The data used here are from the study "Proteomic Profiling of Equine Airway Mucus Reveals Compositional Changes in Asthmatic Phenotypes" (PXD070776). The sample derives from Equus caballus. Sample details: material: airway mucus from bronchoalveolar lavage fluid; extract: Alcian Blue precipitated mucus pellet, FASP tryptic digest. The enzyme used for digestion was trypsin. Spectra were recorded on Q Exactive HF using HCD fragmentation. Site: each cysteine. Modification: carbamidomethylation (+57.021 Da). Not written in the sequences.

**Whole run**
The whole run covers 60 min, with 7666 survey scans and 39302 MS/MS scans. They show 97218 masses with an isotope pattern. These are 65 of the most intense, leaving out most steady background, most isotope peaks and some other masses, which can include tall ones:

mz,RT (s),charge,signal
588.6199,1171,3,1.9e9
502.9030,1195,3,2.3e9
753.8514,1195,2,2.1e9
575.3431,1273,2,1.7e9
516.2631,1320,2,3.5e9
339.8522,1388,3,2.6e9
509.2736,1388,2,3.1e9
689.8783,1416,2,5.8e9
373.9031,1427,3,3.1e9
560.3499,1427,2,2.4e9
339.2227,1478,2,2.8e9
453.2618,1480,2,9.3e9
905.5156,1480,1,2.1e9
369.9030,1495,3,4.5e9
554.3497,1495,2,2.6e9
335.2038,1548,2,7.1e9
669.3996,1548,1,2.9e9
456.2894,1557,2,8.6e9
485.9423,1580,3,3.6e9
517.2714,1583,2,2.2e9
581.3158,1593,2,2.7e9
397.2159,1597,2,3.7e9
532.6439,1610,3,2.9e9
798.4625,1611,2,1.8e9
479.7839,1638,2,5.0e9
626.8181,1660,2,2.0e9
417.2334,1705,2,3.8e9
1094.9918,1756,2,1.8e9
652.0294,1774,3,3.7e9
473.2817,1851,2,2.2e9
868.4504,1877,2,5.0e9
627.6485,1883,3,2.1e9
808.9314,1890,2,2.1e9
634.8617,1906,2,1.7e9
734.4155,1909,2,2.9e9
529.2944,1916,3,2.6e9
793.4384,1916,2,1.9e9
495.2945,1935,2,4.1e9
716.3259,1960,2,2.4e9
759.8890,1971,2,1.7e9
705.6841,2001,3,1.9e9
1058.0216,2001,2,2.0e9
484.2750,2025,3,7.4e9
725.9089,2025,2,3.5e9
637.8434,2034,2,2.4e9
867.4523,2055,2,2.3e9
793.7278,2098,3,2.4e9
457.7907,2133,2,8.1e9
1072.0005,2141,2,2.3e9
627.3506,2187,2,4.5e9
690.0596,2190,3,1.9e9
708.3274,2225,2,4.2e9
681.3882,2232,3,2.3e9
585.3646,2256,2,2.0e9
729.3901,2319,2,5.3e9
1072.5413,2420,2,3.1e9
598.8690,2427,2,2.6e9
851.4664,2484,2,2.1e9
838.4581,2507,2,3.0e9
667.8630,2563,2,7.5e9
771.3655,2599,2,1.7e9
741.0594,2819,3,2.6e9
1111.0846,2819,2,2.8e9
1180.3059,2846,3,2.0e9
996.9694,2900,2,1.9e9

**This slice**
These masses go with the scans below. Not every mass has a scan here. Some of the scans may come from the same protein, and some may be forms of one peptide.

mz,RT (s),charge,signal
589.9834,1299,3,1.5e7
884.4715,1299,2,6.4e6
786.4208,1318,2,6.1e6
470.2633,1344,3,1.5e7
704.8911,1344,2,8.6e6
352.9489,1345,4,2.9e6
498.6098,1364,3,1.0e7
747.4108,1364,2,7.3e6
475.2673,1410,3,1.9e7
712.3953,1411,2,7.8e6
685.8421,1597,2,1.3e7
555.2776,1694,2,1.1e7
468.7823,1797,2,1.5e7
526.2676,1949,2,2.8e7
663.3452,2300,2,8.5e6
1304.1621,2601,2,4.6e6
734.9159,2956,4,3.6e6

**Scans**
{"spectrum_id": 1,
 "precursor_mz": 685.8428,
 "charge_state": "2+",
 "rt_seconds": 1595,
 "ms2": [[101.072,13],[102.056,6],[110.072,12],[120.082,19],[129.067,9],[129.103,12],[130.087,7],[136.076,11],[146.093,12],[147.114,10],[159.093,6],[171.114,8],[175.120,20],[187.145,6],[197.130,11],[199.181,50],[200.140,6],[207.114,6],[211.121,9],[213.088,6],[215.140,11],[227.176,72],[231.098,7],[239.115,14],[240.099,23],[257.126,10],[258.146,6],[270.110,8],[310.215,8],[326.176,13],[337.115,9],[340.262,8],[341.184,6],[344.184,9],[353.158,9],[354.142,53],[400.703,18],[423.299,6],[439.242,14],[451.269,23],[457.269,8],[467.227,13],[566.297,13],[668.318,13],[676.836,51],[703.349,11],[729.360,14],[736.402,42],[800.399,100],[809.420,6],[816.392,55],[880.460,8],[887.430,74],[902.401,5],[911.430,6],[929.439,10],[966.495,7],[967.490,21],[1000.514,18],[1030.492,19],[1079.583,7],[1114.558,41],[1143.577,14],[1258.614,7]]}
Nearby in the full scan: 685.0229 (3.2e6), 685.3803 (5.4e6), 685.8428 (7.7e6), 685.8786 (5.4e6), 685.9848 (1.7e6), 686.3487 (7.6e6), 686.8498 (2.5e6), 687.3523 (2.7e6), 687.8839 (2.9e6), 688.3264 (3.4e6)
Top candidate: QQNLASYDYIR, 0.99
Ions assigned: a1 (101.072), immonium Y (136.076), y1 (175.120), b2-18 (239.115), b2-17 (240.099), b2 (257.126), b3-18 (353.158), b3-17 (354.142), y3 (451.269), b4-17 (467.227), y4 (566.297), parent-18^2 (676.836), y5 (729.360), y6 (816.392), y7 (887.430), b8-18 (902.401), y8 (1000.514), y9 (1114.558)

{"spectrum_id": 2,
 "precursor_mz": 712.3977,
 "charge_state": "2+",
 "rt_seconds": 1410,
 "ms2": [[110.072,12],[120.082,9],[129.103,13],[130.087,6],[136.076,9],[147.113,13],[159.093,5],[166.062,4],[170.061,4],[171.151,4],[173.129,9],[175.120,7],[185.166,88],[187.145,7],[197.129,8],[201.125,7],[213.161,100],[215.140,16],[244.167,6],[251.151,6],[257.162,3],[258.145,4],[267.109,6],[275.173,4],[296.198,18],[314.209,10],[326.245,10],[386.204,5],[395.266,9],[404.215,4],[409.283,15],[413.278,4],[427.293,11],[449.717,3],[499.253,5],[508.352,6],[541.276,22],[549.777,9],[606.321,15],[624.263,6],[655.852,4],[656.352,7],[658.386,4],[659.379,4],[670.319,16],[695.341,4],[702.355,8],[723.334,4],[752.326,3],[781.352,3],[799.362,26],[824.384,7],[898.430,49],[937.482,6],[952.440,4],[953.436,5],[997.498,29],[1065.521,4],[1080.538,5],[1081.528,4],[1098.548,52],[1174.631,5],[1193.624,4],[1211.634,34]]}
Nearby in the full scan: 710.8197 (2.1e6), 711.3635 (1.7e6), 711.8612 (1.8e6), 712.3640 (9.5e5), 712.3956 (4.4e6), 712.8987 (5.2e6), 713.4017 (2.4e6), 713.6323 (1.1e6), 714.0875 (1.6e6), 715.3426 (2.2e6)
Top candidate: IVITVVEEHEQK, 0.99
Ions assigned: immonium H (110.072), y1-18 (129.103), y1-17 (130.087), y1 (147.113), TV-28 internal (173.129), a2 (185.166), IT-28 internal (187.145), IT-18 internal (197.129), TV internal (201.125), b2 (213.161), IT internal (215.140), y2-18 (257.162), y2-17 (258.145), EH internal (267.109), y2 (275.173), VIT-18 internal (296.198), VIT internal (314.209), b3 (326.245), y3-18 (386.204), y3 (404.215), b4-18 (409.283), VITV internal (413.278), b4 (427.293), y7^2 (449.717), y8^2 (499.253), b5-18 (508.352), y4 (541.276), y9^2 (549.777), y10^2 (606.321), y11^2 (655.852), y5 (670.319), y6-18 (781.352), y6 (799.362), y7 (898.430), y8 (997.498), y9-18 (1080.538), y9-17 (1081.528), y9 (1098.548), y10-18 (1193.624), y10 (1211.634)

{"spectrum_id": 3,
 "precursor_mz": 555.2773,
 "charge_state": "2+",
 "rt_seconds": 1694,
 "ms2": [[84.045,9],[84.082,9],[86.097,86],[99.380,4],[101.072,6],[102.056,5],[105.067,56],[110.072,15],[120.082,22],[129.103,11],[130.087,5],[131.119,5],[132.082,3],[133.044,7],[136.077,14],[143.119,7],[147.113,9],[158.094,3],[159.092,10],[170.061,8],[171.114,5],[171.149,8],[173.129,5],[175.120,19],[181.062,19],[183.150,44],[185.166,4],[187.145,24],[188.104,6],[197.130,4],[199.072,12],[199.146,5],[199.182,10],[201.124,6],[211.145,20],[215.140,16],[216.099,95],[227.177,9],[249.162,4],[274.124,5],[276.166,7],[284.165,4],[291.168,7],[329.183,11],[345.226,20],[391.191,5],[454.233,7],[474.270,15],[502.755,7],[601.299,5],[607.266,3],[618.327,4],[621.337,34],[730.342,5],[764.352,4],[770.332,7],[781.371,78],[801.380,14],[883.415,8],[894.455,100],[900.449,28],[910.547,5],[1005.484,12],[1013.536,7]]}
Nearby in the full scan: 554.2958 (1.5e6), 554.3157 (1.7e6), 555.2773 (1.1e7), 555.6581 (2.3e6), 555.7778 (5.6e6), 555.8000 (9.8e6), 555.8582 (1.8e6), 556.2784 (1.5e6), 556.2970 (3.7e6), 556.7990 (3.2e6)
Top candidate: SQLCFEGLR, 0.99
Ions assigned: immonium E-18 (84.045), immonium L/I (86.097), immonium Q (101.072), immonium E (102.056), immonium F (120.082), immonium C(cam) (133.044), GL-28 internal (143.119), y1-17 (158.094), GL internal (171.114), y1 (175.120), a2 (188.104), b2-17 (199.072), b2 (216.099), LC internal (274.124), b3 (329.183), y3 (345.226), y6^2 (391.191), y4 (474.270), y8-18^2 (502.755), y5 (621.337), y6 (781.371), y7 (894.455), y8-17 (1005.484)

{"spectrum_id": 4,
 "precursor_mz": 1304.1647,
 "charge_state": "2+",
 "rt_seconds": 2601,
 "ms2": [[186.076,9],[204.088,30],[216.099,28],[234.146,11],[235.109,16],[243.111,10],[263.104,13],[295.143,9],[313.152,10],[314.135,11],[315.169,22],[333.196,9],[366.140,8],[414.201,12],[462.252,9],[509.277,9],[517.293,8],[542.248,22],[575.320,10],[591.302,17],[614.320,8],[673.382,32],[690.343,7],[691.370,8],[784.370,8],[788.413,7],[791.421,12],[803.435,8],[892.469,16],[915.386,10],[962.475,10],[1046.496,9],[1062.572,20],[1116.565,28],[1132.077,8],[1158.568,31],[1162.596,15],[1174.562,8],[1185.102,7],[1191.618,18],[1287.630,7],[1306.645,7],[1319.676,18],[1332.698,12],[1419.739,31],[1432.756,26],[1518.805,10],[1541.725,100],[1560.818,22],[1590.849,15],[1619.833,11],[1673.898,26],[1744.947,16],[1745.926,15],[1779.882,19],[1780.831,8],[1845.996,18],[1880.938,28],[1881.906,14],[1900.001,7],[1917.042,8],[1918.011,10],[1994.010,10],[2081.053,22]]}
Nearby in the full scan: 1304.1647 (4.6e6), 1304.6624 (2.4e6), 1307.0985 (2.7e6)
Top candidate: SQVMDEATALQLQEGLTSIEEVSK with an M+1 precursor, 0.99
Ions assigned: b2 (216.099), y2 (234.146), b3 (315.169), y4 (462.252), y5 (591.302), y7 (791.421), y8 (892.469), b9-18 (915.386), b10 (1046.496), y10 (1062.572), b11 (1174.562), y11 (1191.618), b12 (1287.630), y12 (1319.676), y13 (1432.756), y14 (1560.818), y15 (1673.898), y16 (1744.947), y17 (1845.996), y18-17 (1900.001), y18 (1917.042)

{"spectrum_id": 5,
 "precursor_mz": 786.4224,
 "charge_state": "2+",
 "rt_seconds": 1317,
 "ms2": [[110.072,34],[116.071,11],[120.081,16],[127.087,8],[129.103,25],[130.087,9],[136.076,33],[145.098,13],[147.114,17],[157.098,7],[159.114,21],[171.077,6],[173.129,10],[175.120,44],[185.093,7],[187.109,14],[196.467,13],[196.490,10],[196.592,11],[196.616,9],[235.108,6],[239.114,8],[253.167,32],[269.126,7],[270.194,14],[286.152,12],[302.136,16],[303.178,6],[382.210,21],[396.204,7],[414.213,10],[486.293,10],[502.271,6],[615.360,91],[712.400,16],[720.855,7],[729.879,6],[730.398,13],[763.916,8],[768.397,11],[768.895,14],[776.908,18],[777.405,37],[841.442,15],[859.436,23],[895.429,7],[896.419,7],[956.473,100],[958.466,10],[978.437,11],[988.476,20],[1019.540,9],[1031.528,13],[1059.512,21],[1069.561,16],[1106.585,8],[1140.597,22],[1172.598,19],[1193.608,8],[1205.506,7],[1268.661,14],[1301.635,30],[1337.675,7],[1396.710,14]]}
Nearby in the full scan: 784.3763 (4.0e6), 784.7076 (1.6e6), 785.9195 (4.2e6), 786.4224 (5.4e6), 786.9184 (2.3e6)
Top candidate: LRELAEEDLAQQR with an M+1 precursor, 0.99
Ions assigned: y1 (175.120), b2-17 (253.167), b2 (270.194), y2-17 (286.152), y2 (303.178), b3-17 (382.210), y3-17 (414.213), y4 (502.271), y5 (615.360), b6 (712.400), y12-17^2 (720.855), y6 (730.398), parent-18^2 (776.908), parent-17^2 (777.405), b7 (841.442), y7 (859.436), b8 (956.473), y8 (988.476), y9 (1059.512), b9 (1069.561), b10 (1140.597), y10 (1172.598), b11 (1268.661), y11 (1301.635), b12 (1396.710)

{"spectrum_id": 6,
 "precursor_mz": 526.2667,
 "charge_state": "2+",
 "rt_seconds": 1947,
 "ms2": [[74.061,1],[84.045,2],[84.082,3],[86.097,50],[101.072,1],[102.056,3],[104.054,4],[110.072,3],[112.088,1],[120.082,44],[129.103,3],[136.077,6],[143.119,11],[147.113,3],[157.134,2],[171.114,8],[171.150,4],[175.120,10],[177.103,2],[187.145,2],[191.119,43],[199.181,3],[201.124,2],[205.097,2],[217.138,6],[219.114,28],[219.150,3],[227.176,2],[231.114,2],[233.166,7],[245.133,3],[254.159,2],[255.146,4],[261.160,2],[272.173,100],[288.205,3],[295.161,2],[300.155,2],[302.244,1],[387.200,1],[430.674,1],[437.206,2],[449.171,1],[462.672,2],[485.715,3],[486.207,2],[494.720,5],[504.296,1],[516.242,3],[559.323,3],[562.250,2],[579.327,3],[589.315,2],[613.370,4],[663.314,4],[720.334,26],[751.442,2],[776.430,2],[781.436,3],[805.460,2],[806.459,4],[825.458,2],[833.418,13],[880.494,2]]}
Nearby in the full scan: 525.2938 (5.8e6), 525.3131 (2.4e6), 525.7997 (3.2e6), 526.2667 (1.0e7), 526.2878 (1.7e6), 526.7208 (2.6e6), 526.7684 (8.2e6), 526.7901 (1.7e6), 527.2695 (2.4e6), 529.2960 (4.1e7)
Top candidate: AFLGFEDPR, 0.99
Ions assigned: immonium E-18 (84.045), immonium L/I (86.097), immonium E (102.056), immonium R-17 (112.088), immonium F (120.082), LG-28 internal (143.119), LG internal (171.114), y1 (175.120), GF-28 internal (177.103), a2 (191.119), GF internal (205.097), b2 (219.114), FL-28 internal (233.166), y2-17 (255.146), FL internal (261.160), y2 (272.173), y3 (387.200), GFED internal (449.171), y4 (516.242), y5 (663.314), y6 (720.334), y7 (833.418)

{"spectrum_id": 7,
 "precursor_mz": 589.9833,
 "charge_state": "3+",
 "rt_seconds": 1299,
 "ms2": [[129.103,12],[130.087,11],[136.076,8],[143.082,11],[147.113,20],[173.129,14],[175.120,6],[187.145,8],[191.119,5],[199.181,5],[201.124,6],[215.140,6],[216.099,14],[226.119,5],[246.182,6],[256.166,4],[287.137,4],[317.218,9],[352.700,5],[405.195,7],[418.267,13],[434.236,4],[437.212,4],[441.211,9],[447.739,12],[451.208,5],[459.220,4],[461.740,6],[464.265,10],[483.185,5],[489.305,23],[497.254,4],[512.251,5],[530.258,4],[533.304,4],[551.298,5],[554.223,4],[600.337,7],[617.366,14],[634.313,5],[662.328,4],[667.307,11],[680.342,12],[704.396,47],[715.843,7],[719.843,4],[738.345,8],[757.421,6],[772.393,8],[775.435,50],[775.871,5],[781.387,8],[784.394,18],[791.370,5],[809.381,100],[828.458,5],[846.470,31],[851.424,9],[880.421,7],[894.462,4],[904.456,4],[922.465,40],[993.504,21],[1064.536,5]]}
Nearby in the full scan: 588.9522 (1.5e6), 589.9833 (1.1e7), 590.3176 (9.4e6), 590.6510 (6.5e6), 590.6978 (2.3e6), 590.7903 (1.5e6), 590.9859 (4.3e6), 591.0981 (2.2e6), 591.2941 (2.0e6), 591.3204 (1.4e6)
Top candidate: AALAHSEEIAASQATAVK, 0.99
Ions assigned: y1-18 (129.103), y1-17 (130.087), b2 (143.082), y1 (147.113), y4-17^2 (201.124), SQ internal (216.099), y2 (246.182), b3 (256.166), ASQ internal (287.137), y3 (317.218), y7^2 (352.700), b8^2 (405.195), y4 (418.267), b9^2 (461.740), b5 (464.265), HSEE internal (483.185), y5 (489.305), b10^2 (497.254), b6 (551.298), y6-17 (600.337), y6 (617.366), b7-18 (662.328), b7 (680.342), y7 (704.396), y8-18 (757.421), y8 (775.435), a8 (781.387), b8-18 (791.370), b8 (809.381), y9-18 (828.458), y9 (846.470), b9-18 (904.456), b9 (922.465), b10 (993.504), b11 (1064.536)

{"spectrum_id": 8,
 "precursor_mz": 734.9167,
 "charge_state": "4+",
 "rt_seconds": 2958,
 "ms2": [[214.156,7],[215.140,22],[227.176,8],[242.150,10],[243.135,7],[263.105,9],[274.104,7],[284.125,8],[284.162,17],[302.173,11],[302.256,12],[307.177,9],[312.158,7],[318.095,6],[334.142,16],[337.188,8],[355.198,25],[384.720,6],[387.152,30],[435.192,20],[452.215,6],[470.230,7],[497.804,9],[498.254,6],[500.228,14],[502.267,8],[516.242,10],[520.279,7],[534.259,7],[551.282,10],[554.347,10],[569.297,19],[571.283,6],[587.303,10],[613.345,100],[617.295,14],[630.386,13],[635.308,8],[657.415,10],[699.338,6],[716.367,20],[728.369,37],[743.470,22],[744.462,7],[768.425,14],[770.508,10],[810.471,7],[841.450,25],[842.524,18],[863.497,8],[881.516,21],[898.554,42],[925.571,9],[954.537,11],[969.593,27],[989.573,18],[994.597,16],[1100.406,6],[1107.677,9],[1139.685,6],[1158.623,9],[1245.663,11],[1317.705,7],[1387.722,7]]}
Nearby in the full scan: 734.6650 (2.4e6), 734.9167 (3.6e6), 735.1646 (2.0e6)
Top candidate: QLLSPGTALILLEAQAASGFLLDPVQNR with an M+1 precursor, 0.90
Ions assigned: a2 (214.156), b2 (242.150), y5^2 (307.177), DPV internal (312.158), LSPG internal (355.198), y5 (613.345), y6 (728.369), b8 (768.425), y7 (841.450), b9-18 (863.497), b9 (881.516), y8 (954.537), b10 (994.597), b11 (1107.677), y10 (1158.623), y11 (1245.663), y13 (1387.722)

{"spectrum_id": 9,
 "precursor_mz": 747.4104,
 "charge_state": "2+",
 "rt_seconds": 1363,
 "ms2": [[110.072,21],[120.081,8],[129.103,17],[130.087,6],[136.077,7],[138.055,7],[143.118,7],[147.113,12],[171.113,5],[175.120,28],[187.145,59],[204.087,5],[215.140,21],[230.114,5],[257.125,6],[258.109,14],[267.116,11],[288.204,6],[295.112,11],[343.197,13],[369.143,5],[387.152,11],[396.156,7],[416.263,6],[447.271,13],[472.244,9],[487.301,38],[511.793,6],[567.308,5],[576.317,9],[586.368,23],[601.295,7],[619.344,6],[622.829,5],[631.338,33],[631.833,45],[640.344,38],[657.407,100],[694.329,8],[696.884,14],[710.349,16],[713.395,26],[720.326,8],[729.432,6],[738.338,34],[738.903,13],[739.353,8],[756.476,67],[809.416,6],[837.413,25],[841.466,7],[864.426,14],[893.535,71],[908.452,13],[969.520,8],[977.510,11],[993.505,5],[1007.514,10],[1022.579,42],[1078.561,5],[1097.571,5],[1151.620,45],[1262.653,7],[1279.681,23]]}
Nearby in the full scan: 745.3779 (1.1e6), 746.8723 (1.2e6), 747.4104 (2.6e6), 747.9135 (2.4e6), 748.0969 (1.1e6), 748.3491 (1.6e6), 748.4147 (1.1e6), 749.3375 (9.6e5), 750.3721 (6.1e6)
Top candidate: TLQEEHVAVAQLR, 0.99
Ions assigned: immonium H (110.072), VA-28 internal (143.118), VA internal (171.113), y1 (175.120), a2 (187.145), b2 (215.140), QE-28 internal (230.114), QE internal (258.109), y2 (288.204), b3 (343.197), QEE-18 internal (369.143), QEE internal (387.152), EEH internal (396.156), y3 (416.263), y8^2 (447.271), b4 (472.244), y4 (487.301), y9^2 (511.793), y10-18^2 (567.308), y10^2 (576.317), y5 (586.368), y11-18^2 (631.338), y11-17^2 (631.833), y11^2 (640.344), y6 (657.407), y12^2 (696.884), a6 (710.349), b6 (738.338), parent-17^2 (738.903), y7 (756.476), a7 (809.416), b7 (837.413), y8 (893.535), b8 (908.452), b9 (1007.514), y9 (1022.579), b10 (1078.561), y10 (1151.620), y11-17 (1262.653), y11 (1279.681)

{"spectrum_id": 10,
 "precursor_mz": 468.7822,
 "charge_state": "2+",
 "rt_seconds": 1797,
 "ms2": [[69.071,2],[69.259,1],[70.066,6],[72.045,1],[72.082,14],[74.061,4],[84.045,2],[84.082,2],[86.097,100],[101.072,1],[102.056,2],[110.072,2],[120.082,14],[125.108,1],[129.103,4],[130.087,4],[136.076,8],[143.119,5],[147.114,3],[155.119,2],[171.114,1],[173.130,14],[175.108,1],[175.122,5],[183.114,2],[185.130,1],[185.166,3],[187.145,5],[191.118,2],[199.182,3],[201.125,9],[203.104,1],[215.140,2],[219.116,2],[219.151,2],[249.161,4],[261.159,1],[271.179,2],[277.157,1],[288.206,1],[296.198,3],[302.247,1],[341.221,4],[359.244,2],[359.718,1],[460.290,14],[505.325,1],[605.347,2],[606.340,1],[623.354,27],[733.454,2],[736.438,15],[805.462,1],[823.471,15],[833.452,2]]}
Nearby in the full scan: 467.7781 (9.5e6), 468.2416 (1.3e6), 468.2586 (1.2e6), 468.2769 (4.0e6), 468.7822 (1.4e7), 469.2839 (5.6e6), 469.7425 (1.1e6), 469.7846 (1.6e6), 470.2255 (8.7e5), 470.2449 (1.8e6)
Top candidate: LSIYTALR, 0.99
Ions assigned: immonium T (74.061), immonium L/I (86.097), immonium Y (136.076), a2 (173.130), y1 (175.122), b2-18 (183.114), AL internal (185.130), b2 (201.125), IY-28 internal (249.161), y2-17 (271.179), IY internal (277.157), y2 (288.206), b3-18 (296.198), y3 (359.244), y6-18^2 (359.718), y4 (460.290), y5-18 (605.347), y5 (623.354), y6 (736.438), y7-18 (805.462), y7 (823.471)

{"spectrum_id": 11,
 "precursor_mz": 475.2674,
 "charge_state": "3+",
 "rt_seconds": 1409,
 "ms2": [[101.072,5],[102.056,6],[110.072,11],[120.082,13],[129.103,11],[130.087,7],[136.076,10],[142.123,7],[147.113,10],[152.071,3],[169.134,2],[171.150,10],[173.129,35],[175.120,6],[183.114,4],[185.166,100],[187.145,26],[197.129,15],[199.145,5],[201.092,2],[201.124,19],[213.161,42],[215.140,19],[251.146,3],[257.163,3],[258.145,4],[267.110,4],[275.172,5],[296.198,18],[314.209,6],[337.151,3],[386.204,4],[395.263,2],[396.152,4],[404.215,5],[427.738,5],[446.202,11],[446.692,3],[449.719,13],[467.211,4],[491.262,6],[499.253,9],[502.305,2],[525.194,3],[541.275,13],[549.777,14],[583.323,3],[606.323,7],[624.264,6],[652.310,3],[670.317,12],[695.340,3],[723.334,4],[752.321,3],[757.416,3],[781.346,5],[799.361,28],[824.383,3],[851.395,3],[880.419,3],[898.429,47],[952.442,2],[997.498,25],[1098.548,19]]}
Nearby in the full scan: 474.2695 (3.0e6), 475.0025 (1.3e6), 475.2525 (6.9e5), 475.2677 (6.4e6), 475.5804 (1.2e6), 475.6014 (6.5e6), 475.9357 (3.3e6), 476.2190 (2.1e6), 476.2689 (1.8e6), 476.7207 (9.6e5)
The same neutral mass as scan 2, in a different charge state and at about the same time. The peaks in common include scan 2's y6, y7, y7^2, y8, y8^2, y9, y9^2 and y10^2.
Top candidate: IVITVVEEHEQK, 0.99
Ions assigned: immonium Q (101.072), immonium E (102.056), immonium H (110.072), y1-18 (129.103), y1-17 (130.087), y1 (147.113), VV-28 internal (171.150), TV-28 internal (173.129), TV-18 internal (183.114), a2 (185.166), IT-28 internal (187.145), IT-18 internal (197.129), VV internal (199.145), TV internal (201.124), b2 (213.161), IT internal (215.140), y2-18 (257.163), y2-17 (258.145), EH internal (267.110), y2 (275.172), VIT-18 internal (296.198), VIT internal (314.209), y3-18 (386.204), EEH internal (396.152), y3 (404.215), y7^2 (449.719), y8^2 (499.253), EEHE internal (525.194), y4 (541.275), y9^2 (549.777), y10^2 (606.323), y5-18 (652.310), y5 (670.317), y6-18 (781.346), y6 (799.361), y7-18 (880.419), y7 (898.429), y8 (997.498), y9 (1098.548)

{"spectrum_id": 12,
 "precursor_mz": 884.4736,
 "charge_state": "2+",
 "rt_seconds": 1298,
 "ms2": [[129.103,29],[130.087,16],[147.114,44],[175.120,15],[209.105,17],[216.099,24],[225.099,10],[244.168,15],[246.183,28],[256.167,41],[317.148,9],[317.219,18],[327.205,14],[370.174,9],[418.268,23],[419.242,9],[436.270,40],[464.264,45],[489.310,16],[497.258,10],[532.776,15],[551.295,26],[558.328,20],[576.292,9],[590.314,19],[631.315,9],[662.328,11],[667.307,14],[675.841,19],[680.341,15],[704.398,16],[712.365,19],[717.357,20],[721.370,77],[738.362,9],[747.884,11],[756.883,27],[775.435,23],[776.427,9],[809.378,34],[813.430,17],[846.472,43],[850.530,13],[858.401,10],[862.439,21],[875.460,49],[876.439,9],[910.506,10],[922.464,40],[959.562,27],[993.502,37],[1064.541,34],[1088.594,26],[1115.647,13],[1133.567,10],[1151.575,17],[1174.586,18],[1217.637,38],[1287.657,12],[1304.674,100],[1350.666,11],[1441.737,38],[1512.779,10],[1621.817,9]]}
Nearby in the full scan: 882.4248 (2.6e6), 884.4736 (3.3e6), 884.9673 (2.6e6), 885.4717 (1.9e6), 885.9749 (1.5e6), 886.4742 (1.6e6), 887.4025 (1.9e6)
The same neutral mass as scan 7, at another charge and at about the same time. Recurring here: that scan's y1, y2, y3, y4, y5, y7, y8 and y9.
Top candidate: AALAHSEEIAASQATAVK, 0.99
Ions assigned: y1-18 (129.103), y1-17 (130.087), y1 (147.114), AH internal (209.105), SQ internal (216.099), HS internal (225.099), y2 (246.183), b3 (256.167), y3 (317.219), b4 (327.205), y4 (418.268), a5 (436.270), b5 (464.264), y5 (489.310), b10^2 (497.258), b11^2 (532.776), b6 (551.295), b12^2 (576.292), b13-18^2 (631.315), b7-18 (662.328), b14^2 (675.841), b7 (680.341), y7 (704.398), y14-18^2 (712.365), b15-18^2 (717.357), y14^2 (721.370), y15-18^2 (747.884), y15^2 (756.883), y8 (775.435), b8 (809.378), y16^2 (813.430), y9 (846.472), parent-18^2 (875.460), b9 (922.464), y10 (959.562), b10 (993.502), b11 (1064.541), y11 (1088.594), b12-18 (1133.567), b12 (1151.575), y12 (1217.637), y13-17 (1287.657), y13 (1304.674), b14 (1350.666), y14 (1441.737), y15 (1512.779), b17 (1621.817)

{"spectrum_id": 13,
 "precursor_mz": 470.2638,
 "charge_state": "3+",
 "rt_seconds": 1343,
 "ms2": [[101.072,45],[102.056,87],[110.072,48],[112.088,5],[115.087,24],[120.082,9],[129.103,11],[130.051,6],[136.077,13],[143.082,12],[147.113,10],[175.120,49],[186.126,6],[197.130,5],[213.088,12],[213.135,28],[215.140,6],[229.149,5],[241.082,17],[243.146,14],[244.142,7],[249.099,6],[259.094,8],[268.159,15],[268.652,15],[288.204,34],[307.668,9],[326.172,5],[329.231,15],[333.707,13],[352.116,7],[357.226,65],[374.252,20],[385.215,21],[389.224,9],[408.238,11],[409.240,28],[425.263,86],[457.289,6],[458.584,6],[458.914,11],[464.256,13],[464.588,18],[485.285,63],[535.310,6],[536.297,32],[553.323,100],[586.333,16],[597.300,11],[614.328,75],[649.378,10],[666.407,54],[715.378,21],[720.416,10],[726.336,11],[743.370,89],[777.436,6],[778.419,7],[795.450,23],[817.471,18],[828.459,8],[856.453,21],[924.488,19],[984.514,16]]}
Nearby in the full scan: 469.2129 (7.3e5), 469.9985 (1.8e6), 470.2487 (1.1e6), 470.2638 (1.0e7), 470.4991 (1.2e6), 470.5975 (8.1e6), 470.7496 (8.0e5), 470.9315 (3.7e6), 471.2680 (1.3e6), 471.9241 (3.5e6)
Top candidate: RSIQEELQHLR, 0.99
Ions assigned: immonium Q (101.072), immonium E (102.056), immonium H (110.072), immonium R-17 (112.088), y1 (175.120), y3^2 (213.135), EE-18 internal (241.082), b4^2 (243.146), b2 (244.142), EE internal (259.094), y4-17^2 (268.652), y2 (288.204), b5^2 (307.668), a3 (329.231), y5^2 (333.707), b3 (357.226), y6-18^2 (389.224), y3-17 (408.238), y3 (425.263), a4 (457.289), parent-18^3 (464.256), parent-17^3 (464.588), b4 (485.285), y4-18 (535.310), y4-17 (536.297), y4 (553.323), a5 (586.333), b5-17 (597.300), b5 (614.328), y5-17 (649.378), y5 (666.407), a6 (715.378), b6 (743.370), y6-18 (777.436), y6-17 (778.419), y6 (795.450), a7 (828.459), b7 (856.453), y7 (924.488), b8 (984.514)

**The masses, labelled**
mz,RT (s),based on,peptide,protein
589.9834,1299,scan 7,AALAHSEEIAASQATAVK,PLEC
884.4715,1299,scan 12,AALAHSEEIAASQATAVK,PLEC
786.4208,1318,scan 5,LRELAEEDLAQQR with an M+1 precursor,PLEC
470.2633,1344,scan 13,RSIQEELQHLR,PLEC
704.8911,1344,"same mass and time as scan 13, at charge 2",RSIQEELQHLR,PLEC
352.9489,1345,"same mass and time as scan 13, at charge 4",RSIQEELQHLR,PLEC
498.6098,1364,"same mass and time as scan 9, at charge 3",TLQEEHVAVAQLR,PLEC
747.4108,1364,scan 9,TLQEEHVAVAQLR,PLEC
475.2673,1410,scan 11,IVITVVEEHEQK,PLEC
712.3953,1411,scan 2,IVITVVEEHEQK,PLEC
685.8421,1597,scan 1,QQNLASYDYIR,PLEC
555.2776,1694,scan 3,SQLCFEGLR,PLEC
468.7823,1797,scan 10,LSIYTALR,PLEC
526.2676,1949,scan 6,AFLGFEDPR,PLEC
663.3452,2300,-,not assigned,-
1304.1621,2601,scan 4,SQVMDEATALQLQEGLTSIEEVSK with an M+1 precursor,PLEC
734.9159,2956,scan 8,QLLSPGTALILLEAQAASGFLLDPVQNR with an M+1 precursor,PLEC

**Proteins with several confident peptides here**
- Scans 1, 2, 3, 4, 5, 6, 7, 8, 9, 10, 11, 12 and 13: 11 peptides of Plectin (PLEC, A0A9L0RSR0). These scans cover residues 1646-1656, 1825-1837, 2523-2535, 2837-2854, 2940-2947, 2949-2976, 3188-3208, 3864-3874, 4130-4153 and 4585-4593 of its 4777 residues.